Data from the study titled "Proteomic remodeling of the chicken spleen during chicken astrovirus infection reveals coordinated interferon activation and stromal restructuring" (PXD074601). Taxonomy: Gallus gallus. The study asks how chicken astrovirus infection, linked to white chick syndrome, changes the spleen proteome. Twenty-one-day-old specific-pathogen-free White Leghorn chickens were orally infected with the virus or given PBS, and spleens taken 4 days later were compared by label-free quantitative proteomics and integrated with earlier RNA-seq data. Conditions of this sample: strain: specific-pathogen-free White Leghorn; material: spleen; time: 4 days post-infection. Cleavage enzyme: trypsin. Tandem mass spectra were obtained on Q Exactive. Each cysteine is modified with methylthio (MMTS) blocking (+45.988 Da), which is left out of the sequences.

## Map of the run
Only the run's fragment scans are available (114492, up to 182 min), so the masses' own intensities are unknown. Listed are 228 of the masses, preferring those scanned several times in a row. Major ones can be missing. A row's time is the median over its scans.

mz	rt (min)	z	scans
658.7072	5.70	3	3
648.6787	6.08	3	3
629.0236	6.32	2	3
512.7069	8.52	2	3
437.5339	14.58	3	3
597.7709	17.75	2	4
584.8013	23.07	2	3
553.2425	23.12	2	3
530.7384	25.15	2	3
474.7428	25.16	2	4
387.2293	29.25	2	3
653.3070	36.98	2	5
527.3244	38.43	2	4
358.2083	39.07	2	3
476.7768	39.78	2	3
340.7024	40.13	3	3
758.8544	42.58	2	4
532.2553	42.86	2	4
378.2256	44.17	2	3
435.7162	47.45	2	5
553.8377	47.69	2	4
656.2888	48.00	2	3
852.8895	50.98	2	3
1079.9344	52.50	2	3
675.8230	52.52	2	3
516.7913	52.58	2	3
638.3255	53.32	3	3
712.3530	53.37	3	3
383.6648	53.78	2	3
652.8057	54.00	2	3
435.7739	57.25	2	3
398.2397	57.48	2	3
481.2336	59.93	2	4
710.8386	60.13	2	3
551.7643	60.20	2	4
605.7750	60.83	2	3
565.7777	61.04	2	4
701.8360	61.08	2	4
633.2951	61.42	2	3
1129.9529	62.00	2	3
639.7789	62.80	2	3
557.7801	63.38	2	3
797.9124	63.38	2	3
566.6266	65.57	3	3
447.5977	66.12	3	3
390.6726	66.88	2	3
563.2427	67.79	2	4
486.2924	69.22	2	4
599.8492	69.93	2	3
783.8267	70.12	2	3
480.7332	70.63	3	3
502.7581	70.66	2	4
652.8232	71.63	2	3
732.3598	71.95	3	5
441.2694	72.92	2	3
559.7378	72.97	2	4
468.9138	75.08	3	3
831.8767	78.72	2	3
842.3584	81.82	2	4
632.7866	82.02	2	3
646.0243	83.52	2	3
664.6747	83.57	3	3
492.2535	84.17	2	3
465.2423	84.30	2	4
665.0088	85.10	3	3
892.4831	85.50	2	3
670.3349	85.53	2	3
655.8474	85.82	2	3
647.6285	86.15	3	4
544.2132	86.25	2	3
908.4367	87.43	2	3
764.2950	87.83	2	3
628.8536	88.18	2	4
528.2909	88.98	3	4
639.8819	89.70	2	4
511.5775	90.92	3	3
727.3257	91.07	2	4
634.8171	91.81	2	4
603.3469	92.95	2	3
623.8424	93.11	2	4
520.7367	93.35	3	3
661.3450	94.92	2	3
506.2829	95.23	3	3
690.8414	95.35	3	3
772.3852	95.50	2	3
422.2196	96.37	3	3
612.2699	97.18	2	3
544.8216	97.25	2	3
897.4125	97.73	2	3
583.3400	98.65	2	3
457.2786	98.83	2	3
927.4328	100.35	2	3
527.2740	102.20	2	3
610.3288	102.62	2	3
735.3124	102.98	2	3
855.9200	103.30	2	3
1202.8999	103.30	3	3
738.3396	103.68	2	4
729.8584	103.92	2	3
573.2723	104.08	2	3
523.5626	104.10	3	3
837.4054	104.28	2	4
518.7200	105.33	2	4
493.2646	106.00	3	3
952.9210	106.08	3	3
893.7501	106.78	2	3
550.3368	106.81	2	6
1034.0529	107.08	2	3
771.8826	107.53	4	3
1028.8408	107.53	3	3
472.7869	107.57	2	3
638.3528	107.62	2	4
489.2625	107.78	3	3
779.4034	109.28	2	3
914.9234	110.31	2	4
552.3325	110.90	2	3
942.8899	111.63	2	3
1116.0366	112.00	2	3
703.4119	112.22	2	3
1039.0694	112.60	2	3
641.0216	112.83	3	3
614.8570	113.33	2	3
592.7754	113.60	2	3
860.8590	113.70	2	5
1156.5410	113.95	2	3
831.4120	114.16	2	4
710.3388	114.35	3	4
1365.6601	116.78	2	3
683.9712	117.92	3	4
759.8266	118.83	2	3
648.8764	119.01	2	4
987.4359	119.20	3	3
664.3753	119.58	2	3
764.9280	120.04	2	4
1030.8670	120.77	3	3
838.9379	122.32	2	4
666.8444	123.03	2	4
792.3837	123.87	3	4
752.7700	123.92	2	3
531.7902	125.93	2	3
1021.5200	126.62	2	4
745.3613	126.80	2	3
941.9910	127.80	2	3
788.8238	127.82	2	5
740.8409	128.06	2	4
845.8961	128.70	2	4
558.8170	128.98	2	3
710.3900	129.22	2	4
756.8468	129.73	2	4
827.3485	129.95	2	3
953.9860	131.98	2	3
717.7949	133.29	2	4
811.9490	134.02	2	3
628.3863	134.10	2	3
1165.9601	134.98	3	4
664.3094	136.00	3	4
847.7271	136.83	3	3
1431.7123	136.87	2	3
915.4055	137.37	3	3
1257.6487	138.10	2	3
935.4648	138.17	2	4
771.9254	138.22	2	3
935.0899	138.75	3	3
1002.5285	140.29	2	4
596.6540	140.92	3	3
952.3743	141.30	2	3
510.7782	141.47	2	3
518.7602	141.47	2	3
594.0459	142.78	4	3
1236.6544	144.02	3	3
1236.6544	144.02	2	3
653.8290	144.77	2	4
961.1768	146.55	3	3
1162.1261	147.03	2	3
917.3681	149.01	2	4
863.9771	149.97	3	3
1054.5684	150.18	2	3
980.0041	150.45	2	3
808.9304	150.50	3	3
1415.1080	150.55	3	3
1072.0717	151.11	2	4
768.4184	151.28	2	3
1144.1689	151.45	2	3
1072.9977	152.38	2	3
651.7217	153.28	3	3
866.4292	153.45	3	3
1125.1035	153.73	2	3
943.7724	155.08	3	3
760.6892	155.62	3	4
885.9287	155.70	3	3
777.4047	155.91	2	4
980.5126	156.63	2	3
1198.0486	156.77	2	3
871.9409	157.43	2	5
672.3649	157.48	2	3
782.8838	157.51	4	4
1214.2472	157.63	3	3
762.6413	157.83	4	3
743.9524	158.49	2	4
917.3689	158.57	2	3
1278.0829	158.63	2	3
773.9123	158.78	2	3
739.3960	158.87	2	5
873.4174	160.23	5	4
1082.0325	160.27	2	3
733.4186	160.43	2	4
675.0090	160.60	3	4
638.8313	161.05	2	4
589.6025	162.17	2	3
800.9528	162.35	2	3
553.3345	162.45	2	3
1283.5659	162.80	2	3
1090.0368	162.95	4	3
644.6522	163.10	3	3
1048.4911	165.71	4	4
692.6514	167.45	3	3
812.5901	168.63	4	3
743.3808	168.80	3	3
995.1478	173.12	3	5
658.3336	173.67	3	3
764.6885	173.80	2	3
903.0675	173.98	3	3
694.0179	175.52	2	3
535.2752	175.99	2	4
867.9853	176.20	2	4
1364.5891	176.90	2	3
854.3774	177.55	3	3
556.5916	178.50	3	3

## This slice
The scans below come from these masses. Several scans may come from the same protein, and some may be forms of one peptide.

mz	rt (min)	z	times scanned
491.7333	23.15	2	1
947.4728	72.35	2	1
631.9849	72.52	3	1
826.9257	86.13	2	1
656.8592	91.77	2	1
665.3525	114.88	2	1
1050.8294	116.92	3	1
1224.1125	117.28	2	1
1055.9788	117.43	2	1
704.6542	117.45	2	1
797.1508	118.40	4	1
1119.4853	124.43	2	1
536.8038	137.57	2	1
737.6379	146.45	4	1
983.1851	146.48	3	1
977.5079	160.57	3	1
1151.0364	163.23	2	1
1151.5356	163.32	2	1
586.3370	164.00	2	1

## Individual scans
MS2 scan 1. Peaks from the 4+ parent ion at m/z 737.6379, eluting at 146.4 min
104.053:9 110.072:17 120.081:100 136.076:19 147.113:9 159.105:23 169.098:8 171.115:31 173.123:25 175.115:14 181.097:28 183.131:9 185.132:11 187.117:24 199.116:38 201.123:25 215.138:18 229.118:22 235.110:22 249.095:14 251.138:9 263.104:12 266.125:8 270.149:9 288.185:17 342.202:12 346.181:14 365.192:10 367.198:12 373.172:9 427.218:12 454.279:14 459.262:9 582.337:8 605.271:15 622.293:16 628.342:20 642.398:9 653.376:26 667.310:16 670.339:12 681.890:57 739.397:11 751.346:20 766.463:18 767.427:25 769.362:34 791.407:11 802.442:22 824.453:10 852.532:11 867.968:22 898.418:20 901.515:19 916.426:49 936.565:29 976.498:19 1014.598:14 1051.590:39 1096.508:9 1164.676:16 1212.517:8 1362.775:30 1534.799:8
Putative peptide: QHVQEFFPTVSLGDPTLDGLLAQHGLK
ID confidence: near certain
Competing matches: none close
Peak identities: 110.072: immonium H | 120.081: immonium F | 147.113: y1 | 201.123: int(TV) | 215.138: int(TL) | 229.118: int(LD) | 249.095: b2-17 | 266.125: b2 | 365.192: b3 | 373.172: int(SLGD) | 427.218: int(DPTL) | 454.279: y4 | 582.337: y5 | 605.271: b5-17 | 622.293: b5 | 653.376: y6 | 681.890: y13^2 | 739.397: y14^2 | 751.346: b6-18 | 766.463: y7 | 769.362: b6 | 824.453: y16^2 | 867.968: y17^2 | 898.418: b7-18 | 916.426: b7 | 936.565: y9 | 1051.590: y10 | 1096.508: b9-18 | 1164.676: y11 | 1362.775: y13 | 1534.799: y15
Another precursor seems to contribute: TPFLLVGTQIDLR, 2+, precursor 736.93. Ions: 459.262: b4 | 802.442: y7 | 901.515: y8 | 1014.598: y9

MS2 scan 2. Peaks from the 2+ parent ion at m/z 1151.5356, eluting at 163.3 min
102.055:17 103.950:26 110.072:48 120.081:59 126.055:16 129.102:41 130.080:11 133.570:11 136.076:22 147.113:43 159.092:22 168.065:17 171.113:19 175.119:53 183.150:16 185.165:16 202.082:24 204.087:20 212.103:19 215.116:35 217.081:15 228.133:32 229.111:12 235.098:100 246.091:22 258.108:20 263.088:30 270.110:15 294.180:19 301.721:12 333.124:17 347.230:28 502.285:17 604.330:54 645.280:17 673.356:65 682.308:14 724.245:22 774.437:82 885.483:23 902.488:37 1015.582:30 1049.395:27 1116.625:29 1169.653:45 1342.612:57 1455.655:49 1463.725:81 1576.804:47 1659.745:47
Putative peptide: CIESNMLTDMTLQGIEQISK with an M+2 precursor
ID confidence: near certain
Competing matches: none close
Peak identities: 102.055: immonium E | 129.102: y1-18 | 147.113: y1 | 263.088: b2 | 333.124: int(SNM) | 347.230: y3 | 604.330: y5 | 724.245: b6 | 774.437: y7 | 885.483: y8-17 | 902.488: y8 | 1015.582: y9 | 1116.625: y10 | 1463.725: y13 | 1576.804: y14

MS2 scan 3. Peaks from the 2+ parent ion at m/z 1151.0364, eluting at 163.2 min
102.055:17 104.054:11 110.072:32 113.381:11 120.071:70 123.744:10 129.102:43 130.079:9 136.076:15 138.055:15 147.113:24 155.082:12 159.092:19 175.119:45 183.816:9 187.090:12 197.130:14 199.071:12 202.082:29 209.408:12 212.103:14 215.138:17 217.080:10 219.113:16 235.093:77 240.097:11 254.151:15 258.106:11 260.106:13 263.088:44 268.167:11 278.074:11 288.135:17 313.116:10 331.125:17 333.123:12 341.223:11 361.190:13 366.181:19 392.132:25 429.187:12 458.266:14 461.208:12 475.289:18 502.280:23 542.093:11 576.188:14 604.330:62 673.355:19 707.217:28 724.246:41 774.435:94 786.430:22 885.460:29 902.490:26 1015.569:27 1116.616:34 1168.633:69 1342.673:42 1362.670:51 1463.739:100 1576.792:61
Putative peptide: CIESNMLTDMTLQGIEQISK with an M+1 precursor
ID confidence: near certain
Competing matches: none close
Peak identities: 102.055: immonium E | 104.054: immonium M | 129.102: y1-18 | 147.113: y1 | 197.130: int(LT-18) | 199.071: int(ES-18) | 202.082: int(SN) | 215.138: int(LT) | 217.080: int(ES) | 235.093: a2 | 240.097: int(EQ-18) | 258.106: int(EQ) | 263.088: b2 | 313.116: int(ESN-18) | 331.125: int(ESN) | 333.123: int(SNM) | 392.132: b3 | 458.266: y4-17 | 461.208: int(MLTD) | 475.289: y4 | 604.330: y5 | 707.217: b6-17 | 724.246: b6 | 774.435: y7 | 885.460: y8-17 | 902.490: y8 | 1015.569: y9 | 1116.616: y10 | 1463.739: y13

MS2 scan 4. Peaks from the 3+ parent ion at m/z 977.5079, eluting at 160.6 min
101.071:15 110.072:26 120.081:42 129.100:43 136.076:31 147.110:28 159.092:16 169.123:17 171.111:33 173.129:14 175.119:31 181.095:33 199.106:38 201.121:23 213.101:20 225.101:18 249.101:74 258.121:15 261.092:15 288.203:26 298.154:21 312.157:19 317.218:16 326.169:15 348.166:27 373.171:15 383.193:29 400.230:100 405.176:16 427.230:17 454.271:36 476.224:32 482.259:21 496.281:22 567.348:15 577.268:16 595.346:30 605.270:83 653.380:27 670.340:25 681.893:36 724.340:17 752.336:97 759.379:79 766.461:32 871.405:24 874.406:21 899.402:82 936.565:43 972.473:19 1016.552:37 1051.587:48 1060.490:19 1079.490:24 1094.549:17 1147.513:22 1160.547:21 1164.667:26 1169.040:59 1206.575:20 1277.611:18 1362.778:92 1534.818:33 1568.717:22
Against scan 1, the neutral mass is about 17.02 Da lighter. The peaks in common include scan 1's y6, y7, y9, y10, y11, y13, y13^2 and y15. Shifted by that mass: scan 1's b2 to 249.101, b3 to 348.166, b5 to 605.270, b6 to 752.336, b7 to 899.402.
Putative peptide: [Gln->pyro-Glu]-QHVQEFFPTVSLGDPTLDGLLAQHGLK
ID confidence: near certain
Competing matches: none close
Peak identities: 101.071: immonium Q | 110.072: immonium H | 120.081: immonium F | 147.110: y1 | 171.111: int(LG) | 173.129: int(TV-28) | 181.095: int(PT-18) | 199.106: int(PT) | 201.121: int(TV) | 249.101: b2 | 317.218: y3 | 348.166: b3 | 373.171: int(SLGD) | 383.193: int(LGDP) | 405.176: int(QEF) | 454.271: y4 | 476.224: b4 | 577.268: a5 | 605.270: b5 | 653.380: y6 | 681.893: y13^2 | 724.340: a6 | 752.336: b6 | 766.461: y7 | 871.405: a7 | 899.402: b7 | 936.565: y9 | 1016.552: y20^2 | 1051.587: y10 | 1079.490: b9-18 | 1164.667: y11 | 1362.778: y13 | 1534.818: y15 | 1568.717: b14

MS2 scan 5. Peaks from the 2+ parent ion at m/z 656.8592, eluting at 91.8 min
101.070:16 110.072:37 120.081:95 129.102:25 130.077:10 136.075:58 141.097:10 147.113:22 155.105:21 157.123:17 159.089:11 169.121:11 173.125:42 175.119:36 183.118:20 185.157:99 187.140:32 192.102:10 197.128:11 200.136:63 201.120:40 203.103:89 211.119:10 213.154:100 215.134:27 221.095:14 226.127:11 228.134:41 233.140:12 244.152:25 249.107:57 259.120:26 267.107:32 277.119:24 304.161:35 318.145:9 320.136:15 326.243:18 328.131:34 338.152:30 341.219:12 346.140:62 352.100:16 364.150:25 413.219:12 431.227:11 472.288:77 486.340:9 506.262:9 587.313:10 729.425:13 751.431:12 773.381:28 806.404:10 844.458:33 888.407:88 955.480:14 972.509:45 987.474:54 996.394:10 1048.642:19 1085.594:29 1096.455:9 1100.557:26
Putative peptide: LVIVN[Deamidated]GEDPLSR
ID confidence: near certain
Competing matches: none close
Peak identities: 175.119: y1 | 326.243: b3 | 472.288: y4 | 587.313: y5 | 773.381: y7 | 888.407: y8 | 987.474: y9 | 1100.557: y10

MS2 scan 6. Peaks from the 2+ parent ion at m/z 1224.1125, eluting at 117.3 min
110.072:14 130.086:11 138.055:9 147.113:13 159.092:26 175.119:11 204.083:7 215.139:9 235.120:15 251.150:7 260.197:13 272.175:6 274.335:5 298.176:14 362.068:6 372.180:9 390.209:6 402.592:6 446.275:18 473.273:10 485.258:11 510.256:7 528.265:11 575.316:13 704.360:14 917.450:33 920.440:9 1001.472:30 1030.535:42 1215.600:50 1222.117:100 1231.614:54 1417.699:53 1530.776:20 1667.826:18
Putative peptide: TTITEPHHIWPTLTDEEWIK
ID confidence: near certain
Competing matches: none close
Peak identities: 110.072: immonium H | 130.086: y1-17 | 147.113: y1 | 159.092: immonium W | 215.139: int(TI) | 235.120: int(PH) | 251.150: int(HI) | 260.197: y2 | 298.176: b3-18 | 372.180: int(PHH) | 446.275: y3 | 485.258: int(PHHI) | 528.265: b5-18 | 575.316: y4 | 704.360: y5 | 917.450: b8 | 920.440: y7 | 1001.472: b17^2 | 1030.535: b9 | 1215.600: p-17^2 | 1231.614: y10 | 1417.699: y11 | 1530.776: y12 | 1667.826: y13

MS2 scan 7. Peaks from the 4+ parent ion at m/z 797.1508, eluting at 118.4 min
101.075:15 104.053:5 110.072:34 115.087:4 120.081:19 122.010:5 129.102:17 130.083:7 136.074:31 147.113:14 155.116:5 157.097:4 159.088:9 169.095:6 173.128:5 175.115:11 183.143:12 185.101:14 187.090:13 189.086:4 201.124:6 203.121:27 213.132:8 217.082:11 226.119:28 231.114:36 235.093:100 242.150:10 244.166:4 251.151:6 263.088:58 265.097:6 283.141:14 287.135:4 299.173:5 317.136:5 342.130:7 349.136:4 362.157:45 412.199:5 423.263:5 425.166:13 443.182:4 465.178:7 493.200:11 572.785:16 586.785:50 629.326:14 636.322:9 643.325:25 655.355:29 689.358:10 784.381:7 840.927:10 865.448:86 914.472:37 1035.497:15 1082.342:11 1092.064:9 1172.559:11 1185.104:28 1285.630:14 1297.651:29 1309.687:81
Putative peptide: CIVMVPQWGTHQTVHLPGQLPQHEYLK
ID confidence: very likely
Competing matches: none close
Peak identities: 104.053: immonium M | 110.072: immonium H | 122.010: a1 | 129.102: y1-18 | 136.074: immonium Y | 147.113: y1 | 173.128: int(TV-28) | 201.124: int(TV) | 203.121: int(VM-28) | 226.119: int(PQ) | 231.114: int(VM) | 235.093: a2 | 242.150: int(QL) | 251.151: int(HL) | 263.088: b2 | 283.141: int(PGQ) | 299.173: int(GQL) | 362.157: b3 | 412.199: int(PQW) | 423.263: y3 | 493.200: b4 | 655.355: y11^2 | 689.358: y5 | 865.448: y22^3 | 914.472: y7 | 1092.064: y19^2 | 1185.104: b21^2 | 1297.651: y22^2 | 1309.687: y11

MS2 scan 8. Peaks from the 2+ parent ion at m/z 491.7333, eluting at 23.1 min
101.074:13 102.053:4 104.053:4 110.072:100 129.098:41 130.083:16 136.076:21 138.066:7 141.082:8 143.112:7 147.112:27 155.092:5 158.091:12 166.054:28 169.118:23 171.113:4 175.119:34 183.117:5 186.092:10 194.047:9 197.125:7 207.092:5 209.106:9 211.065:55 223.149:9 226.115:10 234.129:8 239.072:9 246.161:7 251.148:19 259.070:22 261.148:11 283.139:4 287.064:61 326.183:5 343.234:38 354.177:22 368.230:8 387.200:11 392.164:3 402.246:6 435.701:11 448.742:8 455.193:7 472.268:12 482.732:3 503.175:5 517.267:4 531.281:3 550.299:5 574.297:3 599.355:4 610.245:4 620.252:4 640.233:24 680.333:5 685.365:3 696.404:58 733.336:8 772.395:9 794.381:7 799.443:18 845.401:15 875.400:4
Putative peptide: HCPAGQPVK
ID confidence: near certain
Competing matches: none close
Peak identities: 110.072: immonium H | 147.112: y1 | 259.070: a2 | 283.139: int(GQP) | 287.064: b2 | 343.234: y3 | 354.177: int(PAGQ) | 482.732: p-18^2 | 550.299: int(PAGQPV) | 599.355: y6 | 640.233: b6 | 696.404: y7 | 845.401: y8

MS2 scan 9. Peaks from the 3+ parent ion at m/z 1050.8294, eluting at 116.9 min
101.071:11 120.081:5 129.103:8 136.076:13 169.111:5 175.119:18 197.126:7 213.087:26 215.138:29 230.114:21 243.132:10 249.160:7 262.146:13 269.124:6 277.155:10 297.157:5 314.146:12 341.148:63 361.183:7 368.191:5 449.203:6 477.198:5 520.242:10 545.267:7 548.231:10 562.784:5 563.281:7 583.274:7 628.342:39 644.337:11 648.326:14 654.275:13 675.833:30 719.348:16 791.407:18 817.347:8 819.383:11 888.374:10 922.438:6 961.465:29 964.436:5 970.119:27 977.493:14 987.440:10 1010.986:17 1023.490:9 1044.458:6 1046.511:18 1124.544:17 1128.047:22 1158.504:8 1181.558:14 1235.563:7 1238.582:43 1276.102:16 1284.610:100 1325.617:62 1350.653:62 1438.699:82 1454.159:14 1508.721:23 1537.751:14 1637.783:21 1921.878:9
Putative peptide: ELPDQPTDYAVGNLEASPEFSEIKEESR
ID confidence: near certain
Competing matches: none close
Peak identities: 101.071: immonium Q | 120.081: immonium F | 136.076: immonium Y | 175.119: y1 | 213.087: int(PD) | 215.138: a2 | 243.132: b2 | 262.146: y2 | 341.148: int(PDQ) | 449.203: int(DYAV) | 477.198: int(PTDY) | 520.242: y4 | 562.784: y9^2 | 563.281: y9^2 13C | 583.274: b5 | 648.326: y5 | 654.275: int(PDQPTD) | 675.833: y11^2 | 719.348: y12^2 | 819.383: y14^2 | 961.465: y17^2 | 970.119: y26^3 | 977.493: y8 | 1010.986: y18^2 | 1046.511: y19^2 | 1124.544: y9 | 1128.047: y20^2 | 1276.102: y23-17^2 | 1284.610: y23^2 | 1350.653: y11 | 1508.721: y13 | 1637.783: y14

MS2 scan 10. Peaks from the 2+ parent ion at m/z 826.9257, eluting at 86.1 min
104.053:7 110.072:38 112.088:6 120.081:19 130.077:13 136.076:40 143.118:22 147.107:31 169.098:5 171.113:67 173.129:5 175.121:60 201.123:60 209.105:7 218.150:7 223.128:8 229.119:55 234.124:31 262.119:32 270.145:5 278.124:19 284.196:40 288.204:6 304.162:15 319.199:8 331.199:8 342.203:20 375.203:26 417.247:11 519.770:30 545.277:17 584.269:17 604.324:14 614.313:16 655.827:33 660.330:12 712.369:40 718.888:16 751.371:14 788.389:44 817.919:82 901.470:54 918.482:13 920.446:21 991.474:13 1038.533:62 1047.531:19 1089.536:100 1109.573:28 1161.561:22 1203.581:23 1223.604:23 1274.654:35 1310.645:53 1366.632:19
Putative peptide: DILSNAHIQNELER with an M+1 precursor
ID confidence: near certain
Competing matches: none close
Peak identities: 110.072: immonium H | 112.088: immonium R-17 | 175.121: y1 | 201.123: a2 | 209.105: int(AH) | 229.119: b2 | 304.162: y2 | 342.203: b3 | 417.247: y3 | 519.770: y8^2 | 545.277: b10-17^2 | 614.313: b6 | 655.827: y11^2 | 660.330: y5 | 712.369: y12^2 | 751.371: b7 | 788.389: y6 | 817.919: p-17^2 | 901.470: y7 | 1038.533: y8 | 1089.536: b10-17 | 1109.573: y9 | 1223.604: y10 | 1310.645: y11

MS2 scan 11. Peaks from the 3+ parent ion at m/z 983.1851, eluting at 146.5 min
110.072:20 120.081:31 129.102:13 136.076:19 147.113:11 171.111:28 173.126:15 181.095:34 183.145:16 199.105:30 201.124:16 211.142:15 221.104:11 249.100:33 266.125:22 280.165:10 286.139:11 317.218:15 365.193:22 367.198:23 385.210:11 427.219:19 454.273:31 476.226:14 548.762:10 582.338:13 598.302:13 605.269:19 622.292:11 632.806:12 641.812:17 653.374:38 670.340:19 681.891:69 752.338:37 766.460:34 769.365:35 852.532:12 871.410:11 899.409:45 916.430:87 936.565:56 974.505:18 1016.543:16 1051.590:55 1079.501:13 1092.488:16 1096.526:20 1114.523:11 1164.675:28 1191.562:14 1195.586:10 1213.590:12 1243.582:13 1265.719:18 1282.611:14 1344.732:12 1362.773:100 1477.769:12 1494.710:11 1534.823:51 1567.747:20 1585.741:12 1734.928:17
The same neutral mass as scan 1, at another charge and at about the same time. The peaks in common include scan 1's y6, y7, y9, y10, y11, y13, y13^2 and y15.
Putative peptide: QHVQEFFPTVSLGDPTLDGLLAQHGLK
ID confidence: near certain
Competing matches: none close
Peak identities: 110.072: immonium H | 120.081: immonium F | 129.102: y1-18 | 147.113: y1 | 201.124: int(TV) | 249.100: b2-17 | 266.125: b2 | 286.139: int(LGD) | 317.218: y3 | 365.193: b3 | 385.210: int(PTVS) | 427.219: int(DPTL) | 454.273: y4 | 476.226: b4-17 | 548.762: b9-18^2 | 582.338: y5 | 598.302: b10-18^2 | 605.269: b5-17 | 622.292: b5 | 641.812: b11-18^2 | 653.374: y6 | 681.891: y13^2 | 752.338: b6-17 | 766.460: y7 | 769.365: b6 | 899.409: b7-17 | 916.430: b7 | 936.565: y9 | 1051.590: y10 | 1096.526: b9-18 | 1114.523: b9 | 1164.675: y11 | 1195.586: b10-18 | 1213.590: b10 | 1265.719: y12 | 1282.611: b11-18 | 1362.773: y13 | 1534.823: y15 | 1567.747: b14-18 | 1734.928: y17

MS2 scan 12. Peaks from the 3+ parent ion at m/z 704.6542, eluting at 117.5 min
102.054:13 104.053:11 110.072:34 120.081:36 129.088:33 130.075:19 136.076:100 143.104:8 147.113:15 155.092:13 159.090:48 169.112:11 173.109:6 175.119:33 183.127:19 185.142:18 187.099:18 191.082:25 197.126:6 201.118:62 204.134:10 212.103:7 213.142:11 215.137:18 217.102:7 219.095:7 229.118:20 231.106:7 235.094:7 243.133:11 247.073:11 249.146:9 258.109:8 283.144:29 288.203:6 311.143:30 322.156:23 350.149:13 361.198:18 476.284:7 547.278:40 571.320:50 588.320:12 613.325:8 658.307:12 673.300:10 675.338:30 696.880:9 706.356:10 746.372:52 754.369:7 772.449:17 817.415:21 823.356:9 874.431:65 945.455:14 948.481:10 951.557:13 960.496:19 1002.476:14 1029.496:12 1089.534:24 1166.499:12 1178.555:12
Putative peptide: YWFTHSAESGAGAAQWWR with an M+1 precursor
ID confidence: near certain
Competing matches: none close
Peak identities: 102.054: immonium E | 110.072: immonium H | 120.081: immonium F | 136.076: immonium Y | 159.090: immonium W | 175.119: y1 | 322.156: a2 | 350.149: b2 | 361.198: y2 | 547.278: y3 | 658.307: y4-17 | 675.338: y4 | 746.372: y5 | 817.415: y6 | 874.431: y7 | 1002.476: y9 | 1089.534: y10 | 1166.499: b10

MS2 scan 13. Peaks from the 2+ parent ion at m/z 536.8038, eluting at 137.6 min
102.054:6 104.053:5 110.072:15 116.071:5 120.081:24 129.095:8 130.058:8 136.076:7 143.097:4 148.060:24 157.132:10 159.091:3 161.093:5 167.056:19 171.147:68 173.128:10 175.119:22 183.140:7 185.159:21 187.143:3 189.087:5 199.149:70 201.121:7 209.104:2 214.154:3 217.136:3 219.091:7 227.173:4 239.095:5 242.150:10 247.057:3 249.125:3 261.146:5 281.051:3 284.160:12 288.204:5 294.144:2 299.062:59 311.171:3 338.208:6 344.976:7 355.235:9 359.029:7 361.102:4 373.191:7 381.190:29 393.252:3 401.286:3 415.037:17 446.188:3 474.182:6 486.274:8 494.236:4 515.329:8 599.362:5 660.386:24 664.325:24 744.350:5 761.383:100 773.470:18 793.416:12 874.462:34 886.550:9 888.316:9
Putative peptide: VVLPCNLLR
ID confidence: near certain
Competing matches: none close
Peak identities: 171.147: a2 | 175.119: y1 | 288.204: y2 | 361.102: int(PCN) | 381.190: y6^2 | 401.286: y3 | 474.182: int(LPCN) | 515.329: y4 | 664.325: y5 | 744.350: y6-17 | 761.383: y6 | 874.462: y7

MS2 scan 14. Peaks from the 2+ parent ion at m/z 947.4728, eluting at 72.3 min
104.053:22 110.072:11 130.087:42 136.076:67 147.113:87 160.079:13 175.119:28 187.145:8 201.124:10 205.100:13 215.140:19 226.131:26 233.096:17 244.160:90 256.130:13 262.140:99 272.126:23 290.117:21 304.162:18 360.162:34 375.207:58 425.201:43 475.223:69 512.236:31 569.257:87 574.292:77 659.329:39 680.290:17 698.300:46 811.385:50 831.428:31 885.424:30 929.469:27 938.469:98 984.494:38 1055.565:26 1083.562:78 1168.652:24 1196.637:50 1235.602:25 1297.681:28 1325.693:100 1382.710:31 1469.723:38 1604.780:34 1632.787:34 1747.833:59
Putative peptide: MTGVGGRPEVVLEGSYDK
ID confidence: near certain
Competing matches: none close
Peak identities: 104.053: immonium M | 130.087: y1-17 | 136.076: immonium Y | 147.113: y1 | 205.100: a2 | 233.096: b2 | 262.140: y2 | 290.117: b3 | 425.201: y3 | 512.236: y4 | 569.257: y5 | 659.329: b7 | 680.290: y6-18 | 698.300: y6 | 811.385: y7 | 831.428: y16^2 | 885.424: b9 | 938.469: p-18^2 | 984.494: b10 | 1055.565: a11 | 1083.562: b11 | 1168.652: a12 | 1196.637: b12 | 1325.693: b13 | 1382.710: b14 | 1747.833: b17

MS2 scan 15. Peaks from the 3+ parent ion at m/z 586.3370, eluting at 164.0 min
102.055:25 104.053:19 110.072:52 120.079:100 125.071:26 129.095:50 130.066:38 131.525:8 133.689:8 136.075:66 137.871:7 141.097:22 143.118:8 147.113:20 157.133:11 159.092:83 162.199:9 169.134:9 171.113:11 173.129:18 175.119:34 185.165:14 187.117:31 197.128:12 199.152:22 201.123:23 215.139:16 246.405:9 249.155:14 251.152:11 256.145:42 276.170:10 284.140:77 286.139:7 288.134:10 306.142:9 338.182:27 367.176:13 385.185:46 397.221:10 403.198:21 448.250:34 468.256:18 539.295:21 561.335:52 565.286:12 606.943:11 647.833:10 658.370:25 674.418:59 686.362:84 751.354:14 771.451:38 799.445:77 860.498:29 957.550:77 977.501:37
Putative peptide: RPVDAFLPWLLSSVR with an M+1 precursor
ID confidence: near certain
Competing matches: none close
Peak identities: 120.079: immonium F | 159.092: immonium W | 169.134: int(PV-28) | 173.129: int(LS-28) | 175.119: y1 | 197.128: int(PV) | 201.123: int(LS) | 256.145: int(PW-28) | 284.140: int(PW) | 286.139: int(VDA) | 397.221: int(LPW) | 448.250: y4 | 468.256: b4 | 539.295: b5 | 561.335: y5 | 658.370: a6 | 674.418: y6 | 686.362: b6 | 771.451: a7 | 799.445: b7 | 860.498: y7 | 957.550: y8

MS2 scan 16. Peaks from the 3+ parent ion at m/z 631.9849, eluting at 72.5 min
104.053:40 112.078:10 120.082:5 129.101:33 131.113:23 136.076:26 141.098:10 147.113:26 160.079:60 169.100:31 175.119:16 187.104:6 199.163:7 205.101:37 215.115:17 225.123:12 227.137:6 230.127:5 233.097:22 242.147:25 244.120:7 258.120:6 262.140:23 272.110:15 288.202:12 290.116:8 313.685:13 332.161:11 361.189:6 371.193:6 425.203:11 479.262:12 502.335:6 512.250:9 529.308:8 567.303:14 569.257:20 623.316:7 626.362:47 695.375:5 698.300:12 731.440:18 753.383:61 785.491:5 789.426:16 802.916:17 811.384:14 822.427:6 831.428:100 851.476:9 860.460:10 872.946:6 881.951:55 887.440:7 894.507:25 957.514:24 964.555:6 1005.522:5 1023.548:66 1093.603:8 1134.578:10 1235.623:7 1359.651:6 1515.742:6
Same neutral mass as scan 14, at another charge and at about the same time. Recurring here: that scan's b3, y1, y2, y3, y5, y6, y7 and y16^2.
Putative peptide: MTGVGGRPEVVLEGSYDK
ID confidence: near certain
Competing matches: none close
Peak identities: 104.053: immonium M | 129.101: y1-18 | 136.076: immonium Y | 147.113: y1 | 205.101: a2 | 233.097: b2 | 262.140: y2 | 290.116: b3 | 425.203: y3 | 569.257: y5 | 698.300: y6 | 753.383: y14^2 | 802.916: y15^2 | 811.384: y7 | 822.427: y16-18^2 | 831.428: y16^2 | 872.946: y17-18^2 | 881.951: y17^2 | 1235.623: y11

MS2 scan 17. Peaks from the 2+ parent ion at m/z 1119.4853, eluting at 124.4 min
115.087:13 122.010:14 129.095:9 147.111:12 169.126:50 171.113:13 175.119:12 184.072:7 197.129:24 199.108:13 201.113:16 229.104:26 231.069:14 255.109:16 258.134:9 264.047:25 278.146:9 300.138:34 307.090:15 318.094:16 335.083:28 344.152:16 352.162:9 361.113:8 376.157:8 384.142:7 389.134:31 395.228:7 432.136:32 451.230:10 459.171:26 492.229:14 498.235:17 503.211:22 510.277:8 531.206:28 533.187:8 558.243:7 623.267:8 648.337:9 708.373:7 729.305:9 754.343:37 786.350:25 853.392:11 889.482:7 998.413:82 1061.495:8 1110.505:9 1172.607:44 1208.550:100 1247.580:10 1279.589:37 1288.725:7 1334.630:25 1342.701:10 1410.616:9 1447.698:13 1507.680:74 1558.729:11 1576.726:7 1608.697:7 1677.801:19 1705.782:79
Putative peptide: GGCAPVPTPMAPLPDYMSEEK with an M+2 precursor
ID confidence: very likely
Competing matches: none close
Peak identities: 147.111: y1 | 171.113: int(PT-28) | 197.129: int(PV) | 199.108: int(PT) | 264.047: b3 | 300.138: int(PMA) | 307.090: a4 | 318.094: int(CAP) | 335.083: b4 | 395.228: int(PVPT) | 432.136: b5 | 492.229: y4 | 498.235: int(PTPMA) | 503.211: a6 | 510.277: int(PMAPL) | 531.206: b6 | 623.267: y5 | 729.305: b8 | 754.343: y13^2 | 853.392: y15^2 | 998.413: y8 | 1208.550: y10 | 1279.589: y11 | 1410.616: y12 | 1507.680: y13 | 1705.782: y15

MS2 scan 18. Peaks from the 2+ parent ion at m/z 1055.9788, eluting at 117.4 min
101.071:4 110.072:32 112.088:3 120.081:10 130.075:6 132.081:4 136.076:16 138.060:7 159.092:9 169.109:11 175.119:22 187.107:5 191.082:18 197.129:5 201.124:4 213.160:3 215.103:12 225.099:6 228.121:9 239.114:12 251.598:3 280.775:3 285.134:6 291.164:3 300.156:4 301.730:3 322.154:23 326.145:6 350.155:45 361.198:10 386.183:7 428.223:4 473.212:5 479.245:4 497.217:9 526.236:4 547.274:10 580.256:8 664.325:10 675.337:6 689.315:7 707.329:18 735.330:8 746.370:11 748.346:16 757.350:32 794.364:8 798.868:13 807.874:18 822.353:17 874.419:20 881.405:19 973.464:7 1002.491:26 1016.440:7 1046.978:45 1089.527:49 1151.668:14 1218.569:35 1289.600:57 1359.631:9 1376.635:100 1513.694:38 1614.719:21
Putative peptide: YWFTHSAESGAGAAQWWR
ID confidence: near certain
Competing matches: none close
Peak identities: 101.071: immonium Q | 110.072: immonium H | 112.088: immonium R-17 | 120.081: immonium F | 136.076: immonium Y | 159.092: immonium W | 175.119: y1 | 225.099: int(HS) | 239.114: int(TH) | 322.154: a2 | 326.145: int(THS) | 350.155: b2 | 361.198: y2 | 386.183: int(FTH) | 473.212: int(FTHS) | 497.217: b3 | 547.274: y3 | 580.256: b4-18 | 675.337: y4 | 707.329: a5 | 735.330: b5 | 746.370: y5 | 748.346: y14-18^2 | 757.350: y14^2 | 794.364: a6 | 798.868: y15-18^2 | 807.874: y15^2 | 822.353: b6 | 874.419: y7 | 881.405: y16^2 | 1002.491: y9 | 1046.978: p-18^2 | 1089.527: y10 | 1218.569: y11 | 1289.600: y12 | 1376.635: y13 | 1513.694: y14 | 1614.719: y15

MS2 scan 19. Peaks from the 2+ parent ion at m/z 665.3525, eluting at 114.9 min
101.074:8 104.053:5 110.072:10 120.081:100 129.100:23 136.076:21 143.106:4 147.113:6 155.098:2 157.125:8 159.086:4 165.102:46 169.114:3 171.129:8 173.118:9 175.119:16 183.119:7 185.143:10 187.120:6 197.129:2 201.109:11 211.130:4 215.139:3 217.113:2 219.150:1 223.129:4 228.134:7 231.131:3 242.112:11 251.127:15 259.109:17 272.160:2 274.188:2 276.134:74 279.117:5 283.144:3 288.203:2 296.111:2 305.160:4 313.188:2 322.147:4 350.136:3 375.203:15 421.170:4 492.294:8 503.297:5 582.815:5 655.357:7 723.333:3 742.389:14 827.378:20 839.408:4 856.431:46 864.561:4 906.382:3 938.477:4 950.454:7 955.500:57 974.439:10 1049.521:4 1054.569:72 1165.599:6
Putative peptide: FQVVNSYGLFR
ID confidence: near certain
Competing matches: none close
Peak identities: 120.081: immonium F | 136.076: immonium Y | 175.119: y1 | 228.134: int(QV) | 259.109: b2-17 | 276.134: b2 | 305.160: y2-17 | 313.188: int(VVN) | 375.203: b3 | 492.294: y4 | 582.815: y10-18^2 | 655.357: y5 | 742.389: y6 | 839.408: y7-17 | 856.431: y7 | 938.477: y8-17 | 955.500: y8 | 1054.569: y9 | 1165.599: y10-17

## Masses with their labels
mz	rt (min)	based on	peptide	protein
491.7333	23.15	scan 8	HCPAGQPVK	PRPF8
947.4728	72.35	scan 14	MTGVGGRPEVVLEGSYDK	LMF2
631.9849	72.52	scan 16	MTGVGGRPEVVLEGSYDK	LMF2
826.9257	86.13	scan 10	DILSNAHIQNELER with an M+1 precursor	POLR2A
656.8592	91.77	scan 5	LVIVN[Deamidated]GEDPLSR	POLR2A
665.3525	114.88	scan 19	FQVVNSYGLFR	LMF2
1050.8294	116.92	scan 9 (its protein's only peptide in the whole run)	ELPDQPTDYAVGNLEASPEFSEIKEESR	SAFB2 (rests on one peptide)
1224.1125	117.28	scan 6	TTITEPHHIWPTLTDEEWIK	PRPF8
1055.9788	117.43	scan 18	YWFTHSAESGAGAAQWWR	LMF2
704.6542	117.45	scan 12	YWFTHSAESGAGAAQWWR with an M+1 precursor	LMF2
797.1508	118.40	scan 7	CIVMVPQWGTHQTVHLPGQLPQHEYLK	PRPF8
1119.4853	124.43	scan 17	GGCAPVPTPMAPLPDYMSEEK with an M+2 precursor	PRPF8
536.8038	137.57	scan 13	VVLPCNLLR	POLR2A
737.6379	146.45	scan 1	QHVQEFFPTVSLGDPTLDGLLAQHGLK	a variant or close relative of LMF2
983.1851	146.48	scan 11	QHVQEFFPTVSLGDPTLDGLLAQHGLK	a variant or close relative of LMF2
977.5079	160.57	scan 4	[Gln->pyro-Glu]-QHVQEFFPTVSLGDPTLDGLLAQHGLK	a variant or close relative of LMF2
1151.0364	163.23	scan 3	CIESNMLTDMTLQGIEQISK with an M+1 precursor	POLR2A
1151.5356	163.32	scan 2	CIESNMLTDMTLQGIEQISK with an M+2 precursor	POLR2A
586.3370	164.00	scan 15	RPVDAFLPWLLSSVR with an M+1 precursor	LMF2

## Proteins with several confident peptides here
- Scans 1, 4, 11, 12, 14, 15, 16, 18 and 19: 5 peptides of Lipase maturation factor 2 (LMF2, Q5ZKZ9) or of its close relatives.
- Scans 2, 3, 5, 10 and 13: 4 peptides of 3'-5' exoribonuclease (POLR2A, A0A8V0X8E6). These scans cover residues 242-255, 278-286, 321-332 and 588-607 of its 1271 residues.
- Scans 6, 7, 8 and 17: 4 peptides of Pre-mRNA-processing-splicing factor 8 (PRPF8, A0A8V1ACE0). These scans cover residues 45-65, 470-478, 1995-2014 and 2180-2206 of its 2371 residues.